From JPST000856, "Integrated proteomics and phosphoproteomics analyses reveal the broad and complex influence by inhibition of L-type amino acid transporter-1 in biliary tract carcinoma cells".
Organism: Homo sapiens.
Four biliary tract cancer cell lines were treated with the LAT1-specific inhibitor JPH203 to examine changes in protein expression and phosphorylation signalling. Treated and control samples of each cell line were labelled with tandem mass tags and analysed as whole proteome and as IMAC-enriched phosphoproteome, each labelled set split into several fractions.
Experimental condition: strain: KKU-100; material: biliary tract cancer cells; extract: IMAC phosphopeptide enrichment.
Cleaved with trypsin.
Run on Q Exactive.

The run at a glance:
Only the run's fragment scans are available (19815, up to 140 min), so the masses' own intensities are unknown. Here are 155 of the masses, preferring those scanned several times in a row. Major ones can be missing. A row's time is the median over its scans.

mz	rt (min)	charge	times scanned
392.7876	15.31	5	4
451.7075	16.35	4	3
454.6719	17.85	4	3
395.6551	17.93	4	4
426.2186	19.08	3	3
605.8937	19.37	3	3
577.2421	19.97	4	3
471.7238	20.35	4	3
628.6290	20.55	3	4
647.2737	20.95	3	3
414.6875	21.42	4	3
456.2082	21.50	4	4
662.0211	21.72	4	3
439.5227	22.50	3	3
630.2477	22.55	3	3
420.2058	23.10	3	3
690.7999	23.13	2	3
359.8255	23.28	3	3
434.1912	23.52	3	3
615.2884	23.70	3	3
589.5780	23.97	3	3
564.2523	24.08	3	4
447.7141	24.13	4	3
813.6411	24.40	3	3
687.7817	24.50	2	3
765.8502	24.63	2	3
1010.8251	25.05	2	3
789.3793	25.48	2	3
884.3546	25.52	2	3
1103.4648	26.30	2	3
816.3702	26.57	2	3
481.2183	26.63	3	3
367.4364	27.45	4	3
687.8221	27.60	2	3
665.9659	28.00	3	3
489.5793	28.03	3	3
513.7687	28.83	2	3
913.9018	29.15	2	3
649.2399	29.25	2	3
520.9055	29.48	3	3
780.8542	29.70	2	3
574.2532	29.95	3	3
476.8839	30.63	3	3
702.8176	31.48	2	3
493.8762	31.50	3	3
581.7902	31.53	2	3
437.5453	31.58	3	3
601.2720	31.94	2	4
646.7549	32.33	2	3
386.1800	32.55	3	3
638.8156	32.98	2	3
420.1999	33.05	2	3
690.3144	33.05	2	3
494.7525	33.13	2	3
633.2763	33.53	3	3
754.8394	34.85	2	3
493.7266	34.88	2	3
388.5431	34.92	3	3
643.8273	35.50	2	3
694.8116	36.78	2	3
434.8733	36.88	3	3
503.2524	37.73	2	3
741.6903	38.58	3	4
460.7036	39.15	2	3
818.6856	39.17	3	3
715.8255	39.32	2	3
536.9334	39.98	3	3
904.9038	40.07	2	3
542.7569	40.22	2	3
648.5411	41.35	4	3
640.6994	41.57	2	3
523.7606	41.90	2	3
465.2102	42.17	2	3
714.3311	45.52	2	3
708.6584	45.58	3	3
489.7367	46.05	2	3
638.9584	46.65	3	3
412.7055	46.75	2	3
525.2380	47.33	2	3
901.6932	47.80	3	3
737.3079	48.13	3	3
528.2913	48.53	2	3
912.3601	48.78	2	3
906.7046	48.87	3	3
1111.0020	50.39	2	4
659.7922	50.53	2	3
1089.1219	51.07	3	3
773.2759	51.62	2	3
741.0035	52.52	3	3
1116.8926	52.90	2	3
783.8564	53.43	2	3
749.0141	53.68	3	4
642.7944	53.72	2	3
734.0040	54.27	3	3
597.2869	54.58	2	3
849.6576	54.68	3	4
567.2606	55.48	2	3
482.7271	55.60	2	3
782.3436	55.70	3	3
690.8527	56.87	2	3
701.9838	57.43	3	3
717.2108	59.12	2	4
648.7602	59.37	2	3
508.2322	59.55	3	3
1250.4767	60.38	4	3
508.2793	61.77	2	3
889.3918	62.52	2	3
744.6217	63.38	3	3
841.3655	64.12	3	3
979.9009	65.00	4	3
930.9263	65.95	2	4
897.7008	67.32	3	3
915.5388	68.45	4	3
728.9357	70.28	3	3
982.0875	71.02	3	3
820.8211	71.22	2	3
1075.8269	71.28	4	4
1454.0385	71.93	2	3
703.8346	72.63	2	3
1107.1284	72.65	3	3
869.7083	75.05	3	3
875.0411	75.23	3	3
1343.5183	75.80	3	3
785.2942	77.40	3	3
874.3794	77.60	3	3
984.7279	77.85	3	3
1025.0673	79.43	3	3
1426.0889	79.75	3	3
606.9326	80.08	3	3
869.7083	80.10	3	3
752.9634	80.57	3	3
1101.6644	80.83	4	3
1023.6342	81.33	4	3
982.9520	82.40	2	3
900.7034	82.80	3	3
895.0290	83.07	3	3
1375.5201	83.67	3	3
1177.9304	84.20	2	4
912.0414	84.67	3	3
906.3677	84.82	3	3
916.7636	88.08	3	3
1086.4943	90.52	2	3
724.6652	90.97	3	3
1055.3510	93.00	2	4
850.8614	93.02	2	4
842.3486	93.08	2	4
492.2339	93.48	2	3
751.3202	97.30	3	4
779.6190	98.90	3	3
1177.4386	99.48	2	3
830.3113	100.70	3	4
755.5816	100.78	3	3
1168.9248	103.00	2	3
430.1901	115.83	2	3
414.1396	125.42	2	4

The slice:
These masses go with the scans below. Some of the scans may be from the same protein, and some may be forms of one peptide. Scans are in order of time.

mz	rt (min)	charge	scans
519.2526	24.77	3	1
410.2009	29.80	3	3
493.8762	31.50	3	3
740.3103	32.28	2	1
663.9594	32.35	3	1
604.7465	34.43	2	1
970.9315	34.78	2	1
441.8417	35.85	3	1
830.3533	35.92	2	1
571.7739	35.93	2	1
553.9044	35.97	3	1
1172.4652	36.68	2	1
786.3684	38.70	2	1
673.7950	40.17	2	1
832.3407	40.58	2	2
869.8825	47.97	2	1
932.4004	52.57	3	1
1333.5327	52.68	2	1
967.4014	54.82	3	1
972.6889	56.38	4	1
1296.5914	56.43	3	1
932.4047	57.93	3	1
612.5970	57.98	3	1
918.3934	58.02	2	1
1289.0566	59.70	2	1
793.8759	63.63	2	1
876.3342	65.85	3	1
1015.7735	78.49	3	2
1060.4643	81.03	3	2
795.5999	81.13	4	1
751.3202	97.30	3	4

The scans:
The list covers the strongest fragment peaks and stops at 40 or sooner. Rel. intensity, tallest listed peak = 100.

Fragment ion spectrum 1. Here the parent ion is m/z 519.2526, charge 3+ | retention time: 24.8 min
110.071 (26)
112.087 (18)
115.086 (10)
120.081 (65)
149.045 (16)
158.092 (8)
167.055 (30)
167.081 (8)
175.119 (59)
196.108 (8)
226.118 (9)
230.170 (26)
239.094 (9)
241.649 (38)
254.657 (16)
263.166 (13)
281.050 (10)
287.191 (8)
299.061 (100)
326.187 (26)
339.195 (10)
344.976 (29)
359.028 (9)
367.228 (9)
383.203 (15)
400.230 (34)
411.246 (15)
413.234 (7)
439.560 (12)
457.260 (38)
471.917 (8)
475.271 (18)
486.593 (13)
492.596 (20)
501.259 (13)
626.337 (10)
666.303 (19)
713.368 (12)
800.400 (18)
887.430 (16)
Assignment: [TMT6plex]-GTS[Phospho]PSSSSRPQR - medium; [TMT6plex]-GT[Phospho]SPSSSSRPQR - very low
Fragment assignments (first sequence): 175.119 y1, 400.230 y3, 501.259 y9++, 287.191 b1, 158.092 y1-NH3, 383.203 y3-NH3, 626.337 y5-NH3, 713.368 y6-NH3, 800.400 y7-NH3, 887.430 y8-NH3, 457.260 b3-H3PO4, 486.593 prec-H3PO4+++, 112.087 imm R-NH3, 230.170 tag ion

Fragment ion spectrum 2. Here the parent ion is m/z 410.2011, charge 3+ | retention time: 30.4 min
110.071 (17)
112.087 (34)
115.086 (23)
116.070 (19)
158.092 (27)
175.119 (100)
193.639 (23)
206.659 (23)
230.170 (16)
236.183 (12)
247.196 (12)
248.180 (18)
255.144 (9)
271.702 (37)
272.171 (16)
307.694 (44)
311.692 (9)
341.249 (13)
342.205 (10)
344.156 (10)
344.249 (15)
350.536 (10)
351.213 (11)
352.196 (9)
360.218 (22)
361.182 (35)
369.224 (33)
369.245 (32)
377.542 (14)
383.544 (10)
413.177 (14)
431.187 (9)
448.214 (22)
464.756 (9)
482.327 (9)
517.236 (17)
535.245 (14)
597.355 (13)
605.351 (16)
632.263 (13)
Assignment: [TMT6plex]-RLDS[Phospho]SGER - high
Fragment assignments: 175.119 y1, 361.182 y3, 448.214 y4, 193.639 b1++, 307.694 b3++, 158.092 y1-NH3, 344.156 y3-NH3, 431.187 y4-NH3, 517.236 y5-H3PO4, 632.263 y6-H3PO4, 482.327 b2-NH3, 597.355 b3-NH3, 342.205 b4-H3PO4++, 377.542 prec-H3PO4+++, 112.087 imm R-NH3, 230.170 tag ion

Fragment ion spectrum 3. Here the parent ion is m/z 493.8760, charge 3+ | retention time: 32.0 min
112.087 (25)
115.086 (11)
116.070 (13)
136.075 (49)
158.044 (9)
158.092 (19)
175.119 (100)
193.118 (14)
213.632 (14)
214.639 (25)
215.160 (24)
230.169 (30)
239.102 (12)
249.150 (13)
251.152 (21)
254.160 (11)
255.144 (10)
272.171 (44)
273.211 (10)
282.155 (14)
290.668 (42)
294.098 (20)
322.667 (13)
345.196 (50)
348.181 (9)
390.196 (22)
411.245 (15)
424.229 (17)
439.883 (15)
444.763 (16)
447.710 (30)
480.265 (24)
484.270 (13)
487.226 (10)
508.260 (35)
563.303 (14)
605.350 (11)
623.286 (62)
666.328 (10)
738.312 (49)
Assignment: [TMT6plex]-DYDDM[Oxidation]S[Phospho]PRR - fairly high
Fragment assignments: 175.119 y1, 214.639 y3++, 345.196 b1, 508.260 b2, 623.286 b3, 738.312 b4, 158.092 y1-NH3, 411.245 y3-NH3, 249.150 y4-H3PO4++, 322.667 y5-H3PO4++, 480.265 a2, 254.160 internal-PR, 112.087 imm R-NH3, 136.075 imm Y, 230.169 tag ion

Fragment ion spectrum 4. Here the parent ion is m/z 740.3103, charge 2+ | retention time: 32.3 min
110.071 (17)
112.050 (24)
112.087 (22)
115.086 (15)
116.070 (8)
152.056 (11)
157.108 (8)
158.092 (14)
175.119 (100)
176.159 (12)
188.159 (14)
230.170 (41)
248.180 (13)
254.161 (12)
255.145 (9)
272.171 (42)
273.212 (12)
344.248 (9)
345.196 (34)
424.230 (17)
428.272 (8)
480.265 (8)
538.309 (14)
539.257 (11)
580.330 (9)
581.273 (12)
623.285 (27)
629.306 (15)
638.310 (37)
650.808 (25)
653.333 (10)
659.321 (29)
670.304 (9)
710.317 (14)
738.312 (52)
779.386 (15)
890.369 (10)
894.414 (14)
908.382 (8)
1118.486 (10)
The same neutral mass as scan 3, at another charge and at about the same time. Recurring here: that scan's b1, b3, b4 and y1.
Assignment: [TMT6plex]-DYDDM[Oxidation]S[Phospho]PRR - fairly high; [TMT6plex]-DYDDM[Oxidation]S[Phospho]RPR - very low
Fragment assignments (first sequence): 175.119 y1, 428.272 y3, 345.196 b1, 623.285 b3, 738.312 b4, 157.108 y1-H2O, 158.092 y1-NH3, 480.265 a2, 710.317 a4, 112.087 imm R-NH3, 230.170 tag ion

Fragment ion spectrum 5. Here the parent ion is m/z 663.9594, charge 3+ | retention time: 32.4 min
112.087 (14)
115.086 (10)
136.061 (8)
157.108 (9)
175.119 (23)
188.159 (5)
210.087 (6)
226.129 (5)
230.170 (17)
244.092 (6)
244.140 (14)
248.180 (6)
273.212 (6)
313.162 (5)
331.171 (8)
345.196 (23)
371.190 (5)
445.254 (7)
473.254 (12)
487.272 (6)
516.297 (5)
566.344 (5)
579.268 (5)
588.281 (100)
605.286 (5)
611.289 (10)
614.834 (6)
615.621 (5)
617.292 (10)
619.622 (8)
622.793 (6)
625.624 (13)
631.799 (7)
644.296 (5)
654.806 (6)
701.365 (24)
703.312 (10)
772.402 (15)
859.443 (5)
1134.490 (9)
Assignment: [TMT6plex]-DQDLASC[Carbamidomethyl]DRDRS[Phospho]SR - low; [TMT6plex]-DQDLASC[Carbamidomethyl]DRDRSS[Phospho]R - low
Fragment assignments (first sequence): 175.119 y1, 345.196 b1, 473.254 b2, 588.281 b3, 701.365 b4, 772.402 b5, 1134.490 b8, 703.312 b10++, 157.108 y1-H2O, 244.140 y2-H2O, 331.171 y3-H3PO4, 487.272 y4-H3PO4, 244.092 internal-QD, 112.087 imm R-NH3, 230.170 tag ion

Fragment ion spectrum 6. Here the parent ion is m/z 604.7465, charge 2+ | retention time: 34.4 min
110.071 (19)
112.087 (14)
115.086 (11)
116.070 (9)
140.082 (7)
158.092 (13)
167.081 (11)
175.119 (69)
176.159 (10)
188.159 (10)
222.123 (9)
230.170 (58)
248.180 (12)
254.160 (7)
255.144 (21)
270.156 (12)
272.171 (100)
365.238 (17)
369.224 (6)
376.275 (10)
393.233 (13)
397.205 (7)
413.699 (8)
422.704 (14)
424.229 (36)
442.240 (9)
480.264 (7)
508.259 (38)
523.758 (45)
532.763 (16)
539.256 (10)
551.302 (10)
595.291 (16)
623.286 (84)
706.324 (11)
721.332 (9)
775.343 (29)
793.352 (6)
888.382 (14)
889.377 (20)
Assignment: [TMT6plex]-YDDM[Oxidation]S[Phospho]PR - high
Fragment assignments: 175.119 y1, 272.171 y2, 393.233 b1, 508.259 b2, 623.286 b3, 158.092 y1-NH3, 254.160 y2-H2O, 255.144 y2-NH3, 706.324 b4-CH4SO, 365.238 a1, 480.264 a2, 595.291 a3, 112.087 imm R-NH3, 230.170 tag ion

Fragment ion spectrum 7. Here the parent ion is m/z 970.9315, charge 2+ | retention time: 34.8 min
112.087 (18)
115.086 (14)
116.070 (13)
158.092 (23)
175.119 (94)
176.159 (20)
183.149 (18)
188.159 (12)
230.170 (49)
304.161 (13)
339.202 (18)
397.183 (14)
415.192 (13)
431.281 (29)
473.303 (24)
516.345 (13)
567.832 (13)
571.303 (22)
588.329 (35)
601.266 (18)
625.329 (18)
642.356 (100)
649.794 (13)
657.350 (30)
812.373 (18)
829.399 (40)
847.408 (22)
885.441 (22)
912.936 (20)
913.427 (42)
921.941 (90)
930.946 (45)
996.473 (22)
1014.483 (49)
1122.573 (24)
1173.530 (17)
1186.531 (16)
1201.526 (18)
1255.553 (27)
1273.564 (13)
Assignment: [TMT6plex]-SRDS[Phospho]GDENEPIQER - high
Fragment assignments: 175.119 y1, 304.161 y2, 642.356 y5, 885.441 y7, 1014.483 y8, 1186.531 y10, 473.303 b2, 588.329 b3, 158.092 y1-NH3, 415.192 y3-NH3, 625.329 y5-NH3, 996.473 y8-H2O, 1255.553 y11-H3PO4, 571.303 b3-NH3, 657.350 b4-H3PO4, 829.399 b6-H3PO4, 1201.526 b9-H3PO4, 601.266 b9-H3PO4++, 649.794 b10-H3PO4++, 921.941 prec-H3PO4++, 339.202 internal-PIQ, 112.087 imm R-NH3, 230.170 tag ion

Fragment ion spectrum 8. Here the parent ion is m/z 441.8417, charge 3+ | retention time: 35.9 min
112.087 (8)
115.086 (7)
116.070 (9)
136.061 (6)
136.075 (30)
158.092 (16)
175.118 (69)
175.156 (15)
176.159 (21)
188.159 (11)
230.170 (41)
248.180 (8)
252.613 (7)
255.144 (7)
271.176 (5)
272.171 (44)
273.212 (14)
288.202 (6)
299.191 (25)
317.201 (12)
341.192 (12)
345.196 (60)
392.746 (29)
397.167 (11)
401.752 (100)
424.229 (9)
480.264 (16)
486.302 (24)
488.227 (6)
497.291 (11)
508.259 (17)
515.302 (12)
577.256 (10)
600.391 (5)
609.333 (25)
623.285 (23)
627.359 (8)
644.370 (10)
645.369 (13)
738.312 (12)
Relative to scan 6, the neutral mass is about 115.02 Da heavier. Shared peaks include that scan's y1 and y2. Moved by the same mass: that scan's b1 to 508.259 (b2 here), b2 to 623.285 (b3 here), b3 to 738.312 (b4 here).
Assignment: [TMT6plex]-DYDDM[Oxidation]S[Phospho]PR - high
Fragment assignments: 175.118 y1, 272.171 y2, 345.196 b1, 508.259 b2, 623.285 b3, 738.312 b4, 158.092 y1-NH3, 255.144 y2-NH3, 341.192 y3-H3PO4, 488.227 y4-H3PO4, 317.201 a1, 480.264 a2, 112.087 imm R-NH3, 136.075 imm Y, 230.170 tag ion

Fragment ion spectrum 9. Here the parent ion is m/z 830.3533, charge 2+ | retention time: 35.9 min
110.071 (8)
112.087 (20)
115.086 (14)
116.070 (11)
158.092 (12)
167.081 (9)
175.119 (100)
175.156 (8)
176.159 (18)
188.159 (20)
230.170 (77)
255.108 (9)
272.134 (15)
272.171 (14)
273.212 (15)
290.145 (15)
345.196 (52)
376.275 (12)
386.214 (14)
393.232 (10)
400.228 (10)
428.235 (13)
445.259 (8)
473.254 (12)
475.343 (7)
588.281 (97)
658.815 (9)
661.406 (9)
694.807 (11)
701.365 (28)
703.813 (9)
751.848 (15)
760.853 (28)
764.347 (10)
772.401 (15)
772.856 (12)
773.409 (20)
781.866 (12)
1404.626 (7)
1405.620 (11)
Assignment: [TMT6plex]-DQDLAS[Phospho]C[Carbamidomethyl]DRDR - high
Fragment assignments: 175.119 y1, 290.145 y2, 345.196 b1, 473.254 b2, 588.281 b3, 701.365 b4, 772.401 b5, 158.092 y1-NH3, 272.134 y2-H2O, 428.235 y3-H2O, 445.259 a2, 112.087 imm R-NH3, 230.170 tag ion

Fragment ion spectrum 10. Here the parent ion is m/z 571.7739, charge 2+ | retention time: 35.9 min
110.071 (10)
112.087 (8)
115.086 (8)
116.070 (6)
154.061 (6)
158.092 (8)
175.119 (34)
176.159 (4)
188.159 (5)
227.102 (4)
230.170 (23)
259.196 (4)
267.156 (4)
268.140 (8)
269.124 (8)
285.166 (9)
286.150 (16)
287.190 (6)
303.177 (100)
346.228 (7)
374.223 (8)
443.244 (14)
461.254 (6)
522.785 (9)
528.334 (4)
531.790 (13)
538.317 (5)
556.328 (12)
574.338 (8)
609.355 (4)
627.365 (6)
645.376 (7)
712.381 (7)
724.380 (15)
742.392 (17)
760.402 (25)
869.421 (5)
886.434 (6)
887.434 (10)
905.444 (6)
Assignment: [TMT6plex]-GSS[Phospho]LADQR - fairly high
Fragment assignments: 175.119 y1, 303.177 y2, 287.190 b1, 374.223 b2, 158.092 y1-NH3, 285.166 y2-H2O, 286.150 y2-NH3, 443.244 b3-H3PO4, 556.328 b4-H3PO4, 627.365 b5-H3PO4, 742.392 b6-H3PO4, 259.196 a1, 346.228 a2, 522.785 prec-H3PO4++, 112.087 imm R-NH3, 230.170 tag ion

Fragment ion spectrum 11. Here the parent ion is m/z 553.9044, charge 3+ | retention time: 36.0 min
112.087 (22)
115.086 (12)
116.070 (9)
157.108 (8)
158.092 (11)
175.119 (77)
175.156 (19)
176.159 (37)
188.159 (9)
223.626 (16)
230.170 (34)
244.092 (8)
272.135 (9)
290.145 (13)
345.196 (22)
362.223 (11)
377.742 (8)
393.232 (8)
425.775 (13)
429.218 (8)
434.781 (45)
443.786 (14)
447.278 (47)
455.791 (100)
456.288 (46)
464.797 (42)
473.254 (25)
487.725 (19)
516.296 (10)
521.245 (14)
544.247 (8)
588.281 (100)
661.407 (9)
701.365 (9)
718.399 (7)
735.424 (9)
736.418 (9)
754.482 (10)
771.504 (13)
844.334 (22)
The same neutral mass as scan 9, in a different charge state and at about the same time. Recurring here: that scan's b1, b2, b3, b4, y1 and y2.
Assignment: [TMT6plex]-DQDLAS[Phospho]C[Carbamidomethyl]DRDR - high
Fragment assignments: 175.119 y1, 290.145 y2, 223.626 y3++, 345.196 b1, 473.254 b2, 588.281 b3, 701.365 b4, 157.108 y1-H2O, 158.092 y1-NH3, 272.135 y2-H2O, 429.218 y3-NH3, 544.247 y4-NH3, 487.725 y8-H3PO4++, 521.245 prec-H3PO4+++, 112.087 imm R-NH3, 230.170 tag ion

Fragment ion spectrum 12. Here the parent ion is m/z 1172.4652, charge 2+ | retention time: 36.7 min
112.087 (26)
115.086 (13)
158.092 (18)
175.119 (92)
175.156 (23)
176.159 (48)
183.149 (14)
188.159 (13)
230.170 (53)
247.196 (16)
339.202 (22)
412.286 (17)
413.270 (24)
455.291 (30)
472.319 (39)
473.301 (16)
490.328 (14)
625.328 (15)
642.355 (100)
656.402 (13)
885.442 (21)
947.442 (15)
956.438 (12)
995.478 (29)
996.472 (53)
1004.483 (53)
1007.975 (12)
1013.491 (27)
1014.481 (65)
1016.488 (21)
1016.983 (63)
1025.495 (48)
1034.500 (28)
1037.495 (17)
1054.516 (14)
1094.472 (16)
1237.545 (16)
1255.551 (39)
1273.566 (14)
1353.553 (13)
Assignment: [TMT6plex]-S[Phospho]RS[Phospho]RDS[Phospho]GDENEPIQER - very low
Fragment assignments: 175.119 y1, 642.355 y5, 885.442 y7, 1014.481 y8, 158.092 y1-NH3, 625.328 y5-NH3, 996.472 y8-H2O, 1255.551 y11-H3PO4, 455.291 b2-H3PO4, 339.202 internal-PIQ, 112.087 imm R-NH3, 230.170 tag ion

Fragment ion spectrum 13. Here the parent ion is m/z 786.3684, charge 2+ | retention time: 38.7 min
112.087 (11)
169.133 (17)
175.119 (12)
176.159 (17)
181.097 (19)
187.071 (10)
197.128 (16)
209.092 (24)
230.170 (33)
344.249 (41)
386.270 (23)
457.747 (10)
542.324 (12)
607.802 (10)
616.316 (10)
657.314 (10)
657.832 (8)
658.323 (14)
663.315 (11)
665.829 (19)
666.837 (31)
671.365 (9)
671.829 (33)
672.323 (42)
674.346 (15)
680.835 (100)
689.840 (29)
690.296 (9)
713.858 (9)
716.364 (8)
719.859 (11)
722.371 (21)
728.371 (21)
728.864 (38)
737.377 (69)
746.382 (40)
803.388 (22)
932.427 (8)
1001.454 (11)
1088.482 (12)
Assignment: [TMT6plex]-RSS[Phospho]EEREAGEI - medium; [TMT6plex]-RS[Phospho]SEEREAGEI - very low
Fragment assignments (first sequence): 674.346 y6, 803.388 y7, 932.427 y8, 386.270 b1, 657.314 y6-NH3, 1001.454 y9-H3PO4, 1088.482 y10-H3PO4, 542.324 b3-H3PO4, 671.365 b4-H3PO4, 671.829 b10-H3PO4++, 737.377 prec-H3PO4++, 112.087 imm R-NH3, 230.170 tag ion

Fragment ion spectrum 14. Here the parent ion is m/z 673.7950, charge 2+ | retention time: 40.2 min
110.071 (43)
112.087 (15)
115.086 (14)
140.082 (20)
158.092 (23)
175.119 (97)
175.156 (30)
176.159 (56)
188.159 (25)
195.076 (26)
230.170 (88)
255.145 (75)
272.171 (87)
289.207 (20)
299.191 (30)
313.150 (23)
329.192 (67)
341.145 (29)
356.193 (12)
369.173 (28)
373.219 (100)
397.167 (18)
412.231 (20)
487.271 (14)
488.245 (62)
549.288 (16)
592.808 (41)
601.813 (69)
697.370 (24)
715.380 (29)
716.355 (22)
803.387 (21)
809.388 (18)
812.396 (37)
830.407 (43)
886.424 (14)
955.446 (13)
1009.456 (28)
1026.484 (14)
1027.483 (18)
Assignment: [TMT6plex]-S[Phospho]M[Oxidation]SIDDTPR - high
Fragment assignments: 175.119 y1, 272.171 y2, 373.219 y3, 488.245 y4, 716.355 y6, 803.387 y7, 397.167 b1, 158.092 y1-NH3, 255.145 y2-NH3, 356.193 y3-NH3, 886.424 y8-CH4SO, 369.173 a1, 112.087 imm R-NH3, 230.170 tag ion

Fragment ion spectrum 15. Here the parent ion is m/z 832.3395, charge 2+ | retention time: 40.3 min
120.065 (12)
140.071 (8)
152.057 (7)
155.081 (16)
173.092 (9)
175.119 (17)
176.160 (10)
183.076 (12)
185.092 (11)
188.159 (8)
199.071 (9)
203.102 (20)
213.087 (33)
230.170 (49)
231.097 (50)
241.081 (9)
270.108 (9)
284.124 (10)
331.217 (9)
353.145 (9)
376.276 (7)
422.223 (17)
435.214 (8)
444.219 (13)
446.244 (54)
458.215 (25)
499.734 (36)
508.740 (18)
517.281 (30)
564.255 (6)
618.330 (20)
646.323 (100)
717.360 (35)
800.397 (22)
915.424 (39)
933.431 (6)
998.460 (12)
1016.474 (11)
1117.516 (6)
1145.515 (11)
Assignment: [TMT6plex]-TDAEAT[Phospho]DTEATET - medium; [TMT6plex]-TDAEATDT[Phospho]EATET - very low
Fragment assignments (first sequence): 120.065 y1, 331.217 b1, 446.244 b2, 517.281 b3, 646.323 b4, 717.360 b5, 231.097 y2-H2O, 800.397 b6-H3PO4, 915.424 b7-H3PO4, 1016.474 b8-H3PO4, 1145.515 b9-H3PO4, 618.330 a4, 155.081 internal-AT-H2O, 173.092 internal-AT, 230.170 tag ion

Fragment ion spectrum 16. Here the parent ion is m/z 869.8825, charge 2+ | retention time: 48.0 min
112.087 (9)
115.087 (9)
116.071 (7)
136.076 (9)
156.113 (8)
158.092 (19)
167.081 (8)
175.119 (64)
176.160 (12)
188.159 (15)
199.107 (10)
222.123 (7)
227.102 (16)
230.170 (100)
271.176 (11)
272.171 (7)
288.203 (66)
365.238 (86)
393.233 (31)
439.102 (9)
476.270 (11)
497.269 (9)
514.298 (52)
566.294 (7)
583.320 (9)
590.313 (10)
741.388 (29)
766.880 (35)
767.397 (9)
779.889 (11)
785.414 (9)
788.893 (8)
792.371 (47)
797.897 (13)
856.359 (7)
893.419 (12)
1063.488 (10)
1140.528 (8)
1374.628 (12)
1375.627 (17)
Assignment: [TMT6plex]-YM[Oxidation]NSDTTS[Phospho]PELR - fairly high; [TMT6plex]-YM[Oxidation]NSDT[Phospho]TSPELR - very low
Fragment assignments (first sequence): 175.119 y1, 288.203 y2, 514.298 y4, 393.233 b1, 158.092 y1-NH3, 271.176 y2-NH3, 497.269 y4-NH3, 583.320 y5-H3PO4, 785.414 y7-H3PO4, 476.270 b2-CH4SO, 590.313 b3-CH4SO, 792.371 b5-CH4SO, 893.419 b6-CH4SO, 365.238 a1, 199.107 internal-PE-CO, 227.102 internal-PE, 112.087 imm R-NH3, 136.076 imm Y, 230.170 tag ion

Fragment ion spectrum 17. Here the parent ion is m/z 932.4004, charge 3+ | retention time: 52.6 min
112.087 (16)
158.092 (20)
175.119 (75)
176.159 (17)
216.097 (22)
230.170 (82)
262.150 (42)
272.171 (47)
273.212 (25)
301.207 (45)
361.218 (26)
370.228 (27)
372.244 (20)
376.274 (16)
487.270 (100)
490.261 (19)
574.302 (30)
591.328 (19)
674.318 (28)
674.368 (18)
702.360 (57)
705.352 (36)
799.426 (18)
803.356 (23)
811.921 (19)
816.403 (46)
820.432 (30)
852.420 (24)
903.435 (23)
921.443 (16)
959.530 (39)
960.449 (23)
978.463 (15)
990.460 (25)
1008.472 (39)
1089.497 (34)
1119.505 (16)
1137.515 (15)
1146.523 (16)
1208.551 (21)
Assignment: [TMT6plex]-AADSQNSGEGNTGAAESS[Phospho]FSQEVSR - fairly high
Fragment assignments: 175.119 y1, 262.150 y2, 361.218 y3, 490.261 y4, 705.352 y6, 852.420 y7, 301.207 b1, 372.244 b2, 487.270 b3, 574.302 b4, 702.360 b5, 816.403 b6, 903.435 b7, 960.449 b8, 1089.497 b9, 1146.523 b10, 158.092 y1-NH3, 921.443 y8-H3PO4, 1008.472 y9-H3PO4, 1137.515 y10-H3PO4, 1208.551 y11-H3PO4, 273.212 a1, 674.368 a5, 216.097 internal-SQ, 112.087 imm R-NH3, 230.170 tag ion

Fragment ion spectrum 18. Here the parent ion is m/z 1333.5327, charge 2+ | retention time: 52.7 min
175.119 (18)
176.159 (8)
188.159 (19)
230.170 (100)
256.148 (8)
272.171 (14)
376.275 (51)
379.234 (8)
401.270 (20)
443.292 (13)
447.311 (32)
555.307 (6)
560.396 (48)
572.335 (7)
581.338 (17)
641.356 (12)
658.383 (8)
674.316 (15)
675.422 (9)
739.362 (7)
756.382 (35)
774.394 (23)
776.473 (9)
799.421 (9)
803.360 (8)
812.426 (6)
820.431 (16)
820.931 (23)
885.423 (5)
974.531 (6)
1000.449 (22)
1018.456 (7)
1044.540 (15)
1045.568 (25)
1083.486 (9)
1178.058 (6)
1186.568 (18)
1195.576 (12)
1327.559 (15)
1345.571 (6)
Assignment: [TMT6plex]-GRES[Phospho]DEDT[Phospho]EDAS[Phospho]ETDLAK[TMT6plex] - fairly high
Fragment assignments: 376.275 y1, 447.311 y2, 560.396 y3, 675.422 y4, 776.473 y5, 443.292 b2, 572.335 b3, 974.531 y7-H3PO4, 1045.568 y8-H3PO4, 555.307 b3-NH3, 641.356 b4-H3PO4, 756.382 b5-H3PO4, 885.423 b6-H3PO4, 1000.449 b7-H3PO4, 230.170 tag ion

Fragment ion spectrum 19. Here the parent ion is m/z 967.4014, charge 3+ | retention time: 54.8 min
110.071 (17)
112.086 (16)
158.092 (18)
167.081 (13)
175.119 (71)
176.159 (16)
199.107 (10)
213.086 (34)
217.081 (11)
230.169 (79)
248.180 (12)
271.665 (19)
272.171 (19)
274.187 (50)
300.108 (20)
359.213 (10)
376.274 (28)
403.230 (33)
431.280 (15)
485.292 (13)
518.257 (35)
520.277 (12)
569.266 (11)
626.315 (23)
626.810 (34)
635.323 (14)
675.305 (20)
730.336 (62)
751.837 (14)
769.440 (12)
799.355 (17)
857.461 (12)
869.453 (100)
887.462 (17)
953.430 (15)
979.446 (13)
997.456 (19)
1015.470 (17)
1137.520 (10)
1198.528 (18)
Assignment: [TMT6plex]-SRS[Phospho]LSNS[Phospho]NPDISGTPTS[Phospho]PDDEVR - very low; [TMT6plex]-SRS[Phospho]LS[Phospho]NSNPDISGTPTS[Phospho]PDDEVR - very low; [TMT6plex]-S[Phospho]RSLS[Phospho]NSNPDISGTPTS[Phospho]PDDEVR - very low; [TMT6plex]-S[Phospho]RSLSNS[Phospho]NPDISGTPTS[Phospho]PDDEVR - very low
Fragment assignments (first sequence): 175.119 y1, 274.187 y2, 403.230 y3, 518.257 y4, 730.336 y6, 158.092 y1-NH3, 799.355 y7-H3PO4, 997.456 y9-H3PO4, 271.665 b3-H3PO4++, 1137.520 b8-H3PO4, 569.266 b8-H3PO4++, 675.305 b10-H3PO4++, 112.086 imm R-NH3, 230.169 tag ion

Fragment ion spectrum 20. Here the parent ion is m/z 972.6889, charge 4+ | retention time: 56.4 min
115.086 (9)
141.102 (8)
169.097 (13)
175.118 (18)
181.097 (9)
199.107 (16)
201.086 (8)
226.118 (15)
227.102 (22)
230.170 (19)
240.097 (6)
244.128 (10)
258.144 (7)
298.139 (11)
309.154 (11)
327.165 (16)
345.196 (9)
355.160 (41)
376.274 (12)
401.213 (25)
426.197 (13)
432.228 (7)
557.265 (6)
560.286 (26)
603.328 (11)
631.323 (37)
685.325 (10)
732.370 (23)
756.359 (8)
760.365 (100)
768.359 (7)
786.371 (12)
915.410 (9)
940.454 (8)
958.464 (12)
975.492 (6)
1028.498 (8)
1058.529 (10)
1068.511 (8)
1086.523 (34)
Assignment: [TMT6plex]-DSQAEPTQPEQAAEAPAEGGPQTNQLETGASS[Phospho]PER - medium; [TMT6plex]-DSQAEPTQPEQAAEAPAEGGPQTNQLETGAS[Phospho]SPER - very low
Fragment assignments (first sequence): 175.118 y1, 401.213 y3, 345.196 b1, 432.228 b2, 560.286 b3, 631.323 b4, 760.365 b5, 958.464 b7, 1086.523 b8, 557.265 y5-H3PO4, 685.325 y7-H3PO4, 786.371 y8-H3PO4, 915.410 y9-H3PO4, 1028.498 y10-H3PO4, 940.454 b7-H2O, 1068.511 b8-H2O, 603.328 a4, 732.370 a5, 1058.529 a8, 141.102 internal-AP-CO, 169.097 internal-AP, 181.097 internal-PT-H2O, 199.107 internal-PT, 201.086 internal-AE, 226.118 internal-QP, 227.102 internal-EP, 298.139 internal-AEP, 309.154 internal-PTQ-H2O, 327.165 internal-PTQ, 355.160 internal-QPE, 426.197 internal-QAEP, 230.170 tag ion

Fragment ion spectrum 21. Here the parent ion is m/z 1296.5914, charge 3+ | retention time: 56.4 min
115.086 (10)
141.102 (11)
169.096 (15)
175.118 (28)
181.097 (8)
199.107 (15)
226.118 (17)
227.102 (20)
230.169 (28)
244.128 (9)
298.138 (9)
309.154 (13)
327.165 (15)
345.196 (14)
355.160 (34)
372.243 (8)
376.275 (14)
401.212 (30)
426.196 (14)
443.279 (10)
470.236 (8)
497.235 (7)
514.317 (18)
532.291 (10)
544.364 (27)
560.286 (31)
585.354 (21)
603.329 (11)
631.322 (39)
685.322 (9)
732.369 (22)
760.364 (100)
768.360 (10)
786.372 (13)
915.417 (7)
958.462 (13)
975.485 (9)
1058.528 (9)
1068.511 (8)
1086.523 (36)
Assignment: [TMT6plex]-DSQAEPTQPEQAAEAPAEGGPQTNQLETGASS[Phospho]PER - fairly high
Fragment assignments: 175.118 y1, 401.212 y3, 345.196 b1, 560.286 b3, 631.322 b4, 760.364 b5, 958.462 b7, 1086.523 b8, 470.236 y4-H3PO4, 685.322 y7-H3PO4, 786.372 y8-H3PO4, 915.417 y9-H3PO4, 1068.511 b8-H2O, 532.291 a3, 603.329 a4, 732.369 a5, 1058.528 a8, 141.102 internal-AP-CO, 169.096 internal-AP, 181.097 internal-PT-H2O, 199.107 internal-PT, 226.118 internal-QP, 227.102 internal-EP, 298.138 internal-AEP, 309.154 internal-PTQ-H2O, 327.165 internal-PTQ, 355.160 internal-QPE, 426.196 internal-QAEP, 497.235 internal-PEQAA, 230.169 tag ion

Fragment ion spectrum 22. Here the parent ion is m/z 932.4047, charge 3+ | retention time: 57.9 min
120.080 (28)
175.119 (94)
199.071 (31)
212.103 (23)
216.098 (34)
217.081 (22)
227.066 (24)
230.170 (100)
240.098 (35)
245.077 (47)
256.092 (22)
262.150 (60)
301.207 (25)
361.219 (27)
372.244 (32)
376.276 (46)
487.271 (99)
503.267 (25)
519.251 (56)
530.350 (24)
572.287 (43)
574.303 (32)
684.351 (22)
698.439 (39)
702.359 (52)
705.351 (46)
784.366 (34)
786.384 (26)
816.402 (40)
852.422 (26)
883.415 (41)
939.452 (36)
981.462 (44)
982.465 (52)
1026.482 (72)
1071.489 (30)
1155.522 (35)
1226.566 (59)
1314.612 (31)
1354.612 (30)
Same precursor as scan 17, but 5 min later. A modification may sit on another residue here, which would move the fragments between the two sites. Shared peaks include scan 17's b4, b5, b6, y1, y2, y3, y6 and y7.
Assignment: [TMT6plex]-AADSQNS[Phospho]GEGNTGAAESSFSQEVSR - high
Fragment assignments: 175.119 y1, 262.150 y2, 361.219 y3, 705.351 y6, 852.422 y7, 939.452 y8, 1026.482 y9, 1155.522 y10, 1226.566 y11, 1354.612 y13, 301.207 b1, 372.244 b2, 487.271 b3, 574.303 b4, 702.359 b5, 816.402 b6, 684.351 b5-H2O, 1071.489 b9-H3PO4, 199.071 internal-ES-H2O, 216.098 internal-SQ, 217.081 internal-ES, 120.080 imm F, 230.170 tag ion

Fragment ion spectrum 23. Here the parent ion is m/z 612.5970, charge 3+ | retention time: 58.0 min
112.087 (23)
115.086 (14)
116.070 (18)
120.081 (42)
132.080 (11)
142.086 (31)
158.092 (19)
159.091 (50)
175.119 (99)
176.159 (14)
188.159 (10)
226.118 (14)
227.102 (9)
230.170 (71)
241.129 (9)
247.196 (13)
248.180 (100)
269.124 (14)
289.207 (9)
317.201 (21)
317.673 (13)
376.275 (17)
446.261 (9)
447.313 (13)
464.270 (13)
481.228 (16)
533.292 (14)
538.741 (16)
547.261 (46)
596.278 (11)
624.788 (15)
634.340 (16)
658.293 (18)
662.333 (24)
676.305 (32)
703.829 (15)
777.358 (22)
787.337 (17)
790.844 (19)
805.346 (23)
Assignment: [TMT6plex]-SFS[Phospho]EDREEGWER - high
Fragment assignments: 175.119 y1, 547.261 y4, 676.305 y5, 805.346 y6, 481.228 y7++, 538.741 y8++, 317.201 b1, 464.270 b2, 158.092 y1-NH3, 658.293 y5-H2O, 787.337 y6-H2O, 446.261 b2-H2O, 533.292 b3-H3PO4, 662.333 b4-H3PO4, 777.358 b5-H3PO4, 596.278 b8-H3PO4++, 624.788 b9-H3PO4++, 289.207 a1, 112.087 imm R-NH3, 120.081 imm F, 159.091 imm W, 230.170 tag ion

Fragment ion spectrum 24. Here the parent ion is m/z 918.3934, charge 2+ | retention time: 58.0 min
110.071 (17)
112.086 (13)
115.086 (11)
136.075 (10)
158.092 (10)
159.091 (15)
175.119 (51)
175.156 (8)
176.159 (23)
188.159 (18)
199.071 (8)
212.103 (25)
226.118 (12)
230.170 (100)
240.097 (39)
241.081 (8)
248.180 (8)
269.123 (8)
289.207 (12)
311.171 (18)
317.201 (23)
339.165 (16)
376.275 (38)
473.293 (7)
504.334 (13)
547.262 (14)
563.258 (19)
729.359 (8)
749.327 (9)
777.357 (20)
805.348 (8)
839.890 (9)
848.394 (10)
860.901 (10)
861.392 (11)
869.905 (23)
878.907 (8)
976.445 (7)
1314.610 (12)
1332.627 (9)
The same neutral mass as scan 23, in a different charge state and at about the same time. Recurring here: that scan's b1, y1, y4 and y6.
Assignment: [TMT6plex]-SFS[Phospho]EDREEGWER - fairly high; [TMT6plex]-S[Phospho]FSEDREEGWER - very low
Fragment assignments (first sequence): 175.119 y1, 547.262 y4, 805.348 y6, 317.201 b1, 158.092 y1-NH3, 777.357 b5-H3PO4, 289.207 a1, 112.086 imm R-NH3, 159.091 imm W, 230.170 tag ion

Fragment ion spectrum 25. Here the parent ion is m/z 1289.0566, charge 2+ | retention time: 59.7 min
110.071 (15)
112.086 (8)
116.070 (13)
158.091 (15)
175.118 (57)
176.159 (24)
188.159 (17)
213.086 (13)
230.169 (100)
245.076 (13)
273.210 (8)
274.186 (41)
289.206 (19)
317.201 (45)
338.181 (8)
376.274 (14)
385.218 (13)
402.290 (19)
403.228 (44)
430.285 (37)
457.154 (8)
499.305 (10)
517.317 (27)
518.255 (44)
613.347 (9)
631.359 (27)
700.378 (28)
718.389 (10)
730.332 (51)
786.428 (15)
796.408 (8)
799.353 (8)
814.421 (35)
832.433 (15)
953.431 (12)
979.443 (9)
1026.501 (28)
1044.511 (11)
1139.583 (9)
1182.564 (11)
Assignment: [TMT6plex]-SLSNSNPDIS[Phospho]GTPTS[Phospho]PDDEVR - low; [TMT6plex]-SLSNSNPDISGT[Phospho]PTS[Phospho]PDDEVR - low; [TMT6plex]-SLSNSNPDISGTPT[Phospho]S[Phospho]PDDEVR - very low
Fragment assignments (first sequence): 175.118 y1, 274.186 y2, 403.228 y3, 518.255 y4, 730.332 y6, 317.201 b1, 430.285 b2, 517.317 b3, 631.359 b4, 718.389 b5, 832.433 b6, 1044.511 b8, 158.091 y1-NH3, 385.218 y3-H2O, 799.353 y7-H3PO4, 499.305 b3-H2O, 613.347 b4-H2O, 700.378 b5-H2O, 814.421 b6-H2O, 1026.501 b8-H2O, 1139.583 b9-H2O, 289.206 a1, 402.290 a2, 213.086 internal-PD, 245.076 internal-DE, 457.154 internal-PDDE, 112.086 imm R-NH3, 230.169 tag ion

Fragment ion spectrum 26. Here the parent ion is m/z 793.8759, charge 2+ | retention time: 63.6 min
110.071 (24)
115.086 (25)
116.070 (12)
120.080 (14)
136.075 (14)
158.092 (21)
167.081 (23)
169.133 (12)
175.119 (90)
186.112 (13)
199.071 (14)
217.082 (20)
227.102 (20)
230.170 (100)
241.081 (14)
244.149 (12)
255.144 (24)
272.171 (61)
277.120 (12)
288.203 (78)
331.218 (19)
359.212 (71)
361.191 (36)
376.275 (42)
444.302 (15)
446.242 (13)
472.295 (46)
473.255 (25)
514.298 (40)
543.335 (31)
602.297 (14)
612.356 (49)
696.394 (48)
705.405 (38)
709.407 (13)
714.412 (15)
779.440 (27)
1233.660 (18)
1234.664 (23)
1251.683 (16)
Assignment: [TMT6plex]-ELAS[Phospho]PVS[Phospho]PELR - high
Fragment assignments: 175.119 y1, 288.203 y2, 514.298 y4, 359.212 b1, 472.295 b2, 543.335 b3, 158.092 y1-NH3, 779.440 y7-H3PO4, 612.356 b4-H3PO4, 709.407 b5-H3PO4, 331.218 a1, 444.302 a2, 227.102 internal-PE, 230.170 tag ion

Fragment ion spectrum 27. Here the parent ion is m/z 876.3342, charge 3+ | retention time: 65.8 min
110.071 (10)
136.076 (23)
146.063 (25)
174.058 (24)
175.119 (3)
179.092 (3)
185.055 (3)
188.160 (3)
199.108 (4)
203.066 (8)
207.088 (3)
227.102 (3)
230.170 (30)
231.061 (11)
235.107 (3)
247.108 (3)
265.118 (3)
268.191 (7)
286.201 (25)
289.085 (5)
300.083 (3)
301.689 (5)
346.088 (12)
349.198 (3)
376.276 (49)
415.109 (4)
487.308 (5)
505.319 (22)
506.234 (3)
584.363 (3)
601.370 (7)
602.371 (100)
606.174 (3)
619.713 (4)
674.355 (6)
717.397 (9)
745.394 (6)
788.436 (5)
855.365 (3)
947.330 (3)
Assignment: [Acetyl]-MDDDSYS[Phospho]HHS[Phospho]GLEYADPEK[TMT6plex] - very low; [Acetyl]-MDDDSYSHHS[Phospho]GLEY[Phospho]ADPEK[TMT6plex] - very low; [Acetyl]-MDDDSYS[Phospho]HHSGLEY[Phospho]ADPEK[TMT6plex] - very low; [Acetyl]-MDDDSY[Phospho]SHHS[Phospho]GLEYADPEK[TMT6plex] - very low
Fragment assignments (first sequence): 376.276 y1, 505.319 y2, 602.371 y3, 301.689 y3++, 717.397 y4, 788.436 y5, 174.058 b1, 289.085 b2, 606.174 b5, 487.308 y2-H2O, 584.363 y3-H2O, 146.063 a1, 185.055 internal-DS-H2O, 199.108 internal-PE-CO, 203.066 internal-DS, 227.102 internal-PE, 231.061 internal-DD, 235.107 internal-YA, 346.088 internal-DDD, 110.071 imm H, 136.076 imm Y, 230.170 tag ion

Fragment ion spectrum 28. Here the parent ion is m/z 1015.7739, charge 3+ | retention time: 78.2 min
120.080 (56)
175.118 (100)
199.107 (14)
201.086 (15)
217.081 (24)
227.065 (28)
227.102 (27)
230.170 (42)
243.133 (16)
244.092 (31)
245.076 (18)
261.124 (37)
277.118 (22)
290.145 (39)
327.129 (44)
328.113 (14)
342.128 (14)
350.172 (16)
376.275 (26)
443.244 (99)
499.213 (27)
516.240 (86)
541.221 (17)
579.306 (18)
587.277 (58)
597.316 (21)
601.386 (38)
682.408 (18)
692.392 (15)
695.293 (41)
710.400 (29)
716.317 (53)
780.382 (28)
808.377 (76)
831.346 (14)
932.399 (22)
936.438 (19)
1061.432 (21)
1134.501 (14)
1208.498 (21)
Assignment: [TMT6plex]-GSS[Phospho]PGIQDTLEAEDGAFETDEAPEDR - medium; [TMT6plex]-GS[Phospho]SPGIQDTLEAEDGAFETDEAPEDR - very low
Fragment assignments (first sequence): 175.118 y1, 290.145 y2, 516.240 y4, 587.277 y5, 716.317 y6, 831.346 y7, 932.399 y8, 1061.432 y9, 1208.498 y10, 541.221 b3, 695.293 b5, 808.377 b6, 936.438 b7, 499.213 y4-NH3, 443.244 b3-H3PO4, 597.316 b5-H3PO4, 710.400 b6-H3PO4, 1134.501 b9-H2O, 780.382 a6, 199.107 internal-PE-CO, 201.086 internal-EA, 217.081 internal-DT, 227.065 internal-ED-H2O, 227.102 internal-PE, 243.133 internal-LE, 244.092 internal-QD, 245.076 internal-ED, 277.118 internal-FE, 342.128 internal-PED, 120.080 imm F, 230.170 tag ion

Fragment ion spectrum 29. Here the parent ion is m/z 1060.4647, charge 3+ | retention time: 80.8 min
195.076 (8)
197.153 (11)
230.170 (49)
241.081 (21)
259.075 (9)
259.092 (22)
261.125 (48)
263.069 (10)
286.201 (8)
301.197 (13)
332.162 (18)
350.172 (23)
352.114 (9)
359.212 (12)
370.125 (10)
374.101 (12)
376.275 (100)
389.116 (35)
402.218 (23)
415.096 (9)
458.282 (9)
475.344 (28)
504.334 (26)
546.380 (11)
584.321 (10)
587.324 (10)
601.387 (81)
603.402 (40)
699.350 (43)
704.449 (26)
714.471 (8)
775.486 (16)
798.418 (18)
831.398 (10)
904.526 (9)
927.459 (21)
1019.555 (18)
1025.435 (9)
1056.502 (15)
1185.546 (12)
Assignment: [TMT6plex]-GDLS[Phospho]DVEEEEEEEM[Oxidation]DVDEATGAVK[TMT6plex] - high
Fragment assignments: 376.275 y1, 475.344 y2, 546.380 y3, 603.402 y4, 704.449 y5, 775.486 y6, 904.526 y7, 1019.555 y8, 402.218 b2, 1025.435 b7, 584.321 b4-H3PO4, 699.350 b5-H3PO4, 798.418 b6-H3PO4, 927.459 b7-H3PO4, 1056.502 b8-H3PO4, 1185.546 b9-H3PO4, 241.081 internal-EE-H2O, 259.092 internal-EE, 263.069 internal-M[Oxidation]D, 230.170 tag ion

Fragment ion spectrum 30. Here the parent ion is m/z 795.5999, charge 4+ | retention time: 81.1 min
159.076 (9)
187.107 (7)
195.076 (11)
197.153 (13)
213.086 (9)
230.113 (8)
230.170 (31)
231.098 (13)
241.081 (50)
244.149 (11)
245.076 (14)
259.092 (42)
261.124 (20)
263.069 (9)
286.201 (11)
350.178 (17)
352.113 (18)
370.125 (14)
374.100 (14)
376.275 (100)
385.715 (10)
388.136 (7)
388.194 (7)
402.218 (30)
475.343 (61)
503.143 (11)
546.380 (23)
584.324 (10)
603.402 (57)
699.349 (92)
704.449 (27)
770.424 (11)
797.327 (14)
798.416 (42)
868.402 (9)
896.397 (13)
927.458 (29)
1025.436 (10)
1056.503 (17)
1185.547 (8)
The same neutral mass as scan 29, at another charge and at about the same time. Shared peaks include scan 29's b2, b7, y1, y2, y3, y4 and y5.
Assignment: [TMT6plex]-GDLS[Phospho]DVEEEEEEEM[Oxidation]DVDEATGAVK[TMT6plex] - high
Fragment assignments: 376.275 y1, 475.343 y2, 546.380 y3, 603.402 y4, 704.449 y5, 402.218 b2, 797.327 b5, 896.397 b6, 1025.436 b7, 584.324 b4-H3PO4, 699.349 b5-H3PO4, 798.416 b6-H3PO4, 927.458 b7-H3PO4, 1056.503 b8-H3PO4, 1185.547 b9-H3PO4, 868.402 a6, 159.076 internal-TG, 230.113 internal-ATG, 231.098 internal-EE-CO, 241.081 internal-EE-H2O, 245.076 internal-DE, 259.092 internal-EE, 263.069 internal-M[Oxidation]D, 370.125 internal-EEE-H2O, 388.136 internal-EEE, 230.170 tag ion

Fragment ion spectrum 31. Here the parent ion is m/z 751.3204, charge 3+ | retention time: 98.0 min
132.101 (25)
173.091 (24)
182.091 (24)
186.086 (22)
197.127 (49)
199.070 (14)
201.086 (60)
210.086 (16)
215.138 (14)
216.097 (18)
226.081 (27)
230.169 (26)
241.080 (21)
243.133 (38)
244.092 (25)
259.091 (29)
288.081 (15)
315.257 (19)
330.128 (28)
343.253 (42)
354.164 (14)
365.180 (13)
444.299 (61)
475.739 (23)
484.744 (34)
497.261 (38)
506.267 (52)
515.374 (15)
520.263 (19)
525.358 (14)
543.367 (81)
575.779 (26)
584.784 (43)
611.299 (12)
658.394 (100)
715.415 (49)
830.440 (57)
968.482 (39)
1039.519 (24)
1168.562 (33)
Assignment: no confident match

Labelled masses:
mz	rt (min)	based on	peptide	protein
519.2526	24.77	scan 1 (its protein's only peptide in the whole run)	[TMT6plex]-GTS[Phospho]PSSSSRPQR (site uncertain)	NUP93 (rests on one peptide)
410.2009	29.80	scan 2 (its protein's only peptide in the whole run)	[TMT6plex]-RLDS[Phospho]SGER	HECTD1 (rests on one peptide)
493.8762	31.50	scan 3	[TMT6plex]-DYDDM[Oxidation]S[Phospho]PRR	HNRNPK
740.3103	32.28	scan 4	[TMT6plex]-DYDDM[Oxidation]S[Phospho]PRR	HNRNPK
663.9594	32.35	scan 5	[TMT6plex]-DQDLASC[Carbamidomethyl]DRDRS[Phospho]SR (site uncertain)	LUC7L2
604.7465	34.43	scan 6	[TMT6plex]-YDDM[Oxidation]S[Phospho]PR	HNRNPK
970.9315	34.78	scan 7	[TMT6plex]-SRDS[Phospho]GDENEPIQER	PALLD
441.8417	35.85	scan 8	[TMT6plex]-DYDDM[Oxidation]S[Phospho]PR	HNRNPK
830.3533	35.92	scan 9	[TMT6plex]-DQDLAS[Phospho]C[Carbamidomethyl]DRDR	LUC7L2
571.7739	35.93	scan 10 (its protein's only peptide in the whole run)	[TMT6plex]-GSS[Phospho]LADQR	TOM1 (rests on one peptide)
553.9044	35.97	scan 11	[TMT6plex]-DQDLAS[Phospho]C[Carbamidomethyl]DRDR	LUC7L2
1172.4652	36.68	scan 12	[TMT6plex]-S[Phospho]RS[Phospho]RDS[Phospho]GDENEPIQER (only a guess)	PALLD, if the peptide is right
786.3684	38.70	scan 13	[TMT6plex]-RSS[Phospho]EEREAGEI (site uncertain)	LUC7L2
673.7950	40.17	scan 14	[TMT6plex]-S[Phospho]M[Oxidation]SIDDTPR	DOCK7
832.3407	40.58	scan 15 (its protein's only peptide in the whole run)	[TMT6plex]-TDAEAT[Phospho]DTEATET (site uncertain)	MRPS16 (rests on one peptide)
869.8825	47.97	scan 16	[TMT6plex]-YM[Oxidation]NSDTTS[Phospho]PELR (site uncertain)	SIN3A
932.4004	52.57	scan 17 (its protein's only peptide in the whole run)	[TMT6plex]-AADSQNSGEGNTGAAESS[Phospho]FSQEVSR	TPR (rests on one peptide)
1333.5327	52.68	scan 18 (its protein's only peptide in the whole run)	[TMT6plex]-GRES[Phospho]DEDT[Phospho]EDAS[Phospho]ETDLAK[TMT6plex]	SUDS3 (rests on one peptide)
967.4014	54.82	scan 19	[TMT6plex]-SRS[Phospho]LSNS[Phospho]NPDISGTPTS[Phospho]PDDEVR (only a guess)	DOCK7, if the peptide is right
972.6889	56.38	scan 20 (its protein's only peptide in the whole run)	[TMT6plex]-DSQAEPTQPEQAAEAPAEGGPQTNQLETGASS[Phospho]PER (site uncertain)	ZBTB20 (rests on one peptide)
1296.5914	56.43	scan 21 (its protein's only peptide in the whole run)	[TMT6plex]-DSQAEPTQPEQAAEAPAEGGPQTNQLETGASS[Phospho]PER	ZBTB20 (rests on one peptide)
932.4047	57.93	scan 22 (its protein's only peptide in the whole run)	[TMT6plex]-AADSQNS[Phospho]GEGNTGAAESSFSQEVSR	TPR (rests on one peptide)
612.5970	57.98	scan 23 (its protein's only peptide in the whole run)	[TMT6plex]-SFS[Phospho]EDREEGWER	MAST3 (rests on one peptide)
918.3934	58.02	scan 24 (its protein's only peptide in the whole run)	[TMT6plex]-SFS[Phospho]EDREEGWER (site uncertain)	MAST3 (rests on one peptide)
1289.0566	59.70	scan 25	[TMT6plex]-SLSNSNPDIS[Phospho]GTPTS[Phospho]PDDEVR (site uncertain)	DOCK7
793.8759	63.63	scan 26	[TMT6plex]-ELAS[Phospho]PVS[Phospho]PELR	UBR4
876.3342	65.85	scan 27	[Acetyl]-MDDDSYS[Phospho]HHS[Phospho]GLEYADPEK[TMT6plex] (only a guess)	CAV2, if the peptide is right
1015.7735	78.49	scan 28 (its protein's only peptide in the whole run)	[TMT6plex]-GSS[Phospho]PGIQDTLEAEDGAFETDEAPEDR (site uncertain)	WDR3 (rests on one peptide)
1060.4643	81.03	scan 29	[TMT6plex]-GDLS[Phospho]DVEEEEEEEM[Oxidation]DVDEATGAVK[TMT6plex]	SIN3A
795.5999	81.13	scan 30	[TMT6plex]-GDLS[Phospho]DVEEEEEEEM[Oxidation]DVDEATGAVK[TMT6plex]	SIN3A
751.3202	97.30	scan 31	not assigned	-

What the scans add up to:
- Scans 3, 4, 6 and 8: 3 peptides of Heterogeneous nuclear ribonucleoprotein K (HNRNPK, P61978). These scans cover residues 279-287 of its 463 residues.
- Scans 5, 9, 11 and 13: 3 peptides of Putative RNA-binding protein Luc7-like 2 (LUC7L2, Q9Y383). These scans cover residues 342-355 and 382-392 of its 392 residues.
- Scans 14 and 25: 2 peptides of Dedicator of cytokinesis protein 7 (DOCK7, Q96N67). These scans cover residues 180-188 and 896-916 of its 2140 residues. Scan 19 may belong here too.
- Scans 16, 29 and 30: 2 peptides of Paired amphipathic helix protein Sin3a (SIN3A, Q96ST3). These scans cover residues 829-852 and 1105-1116 of its 1273 residues.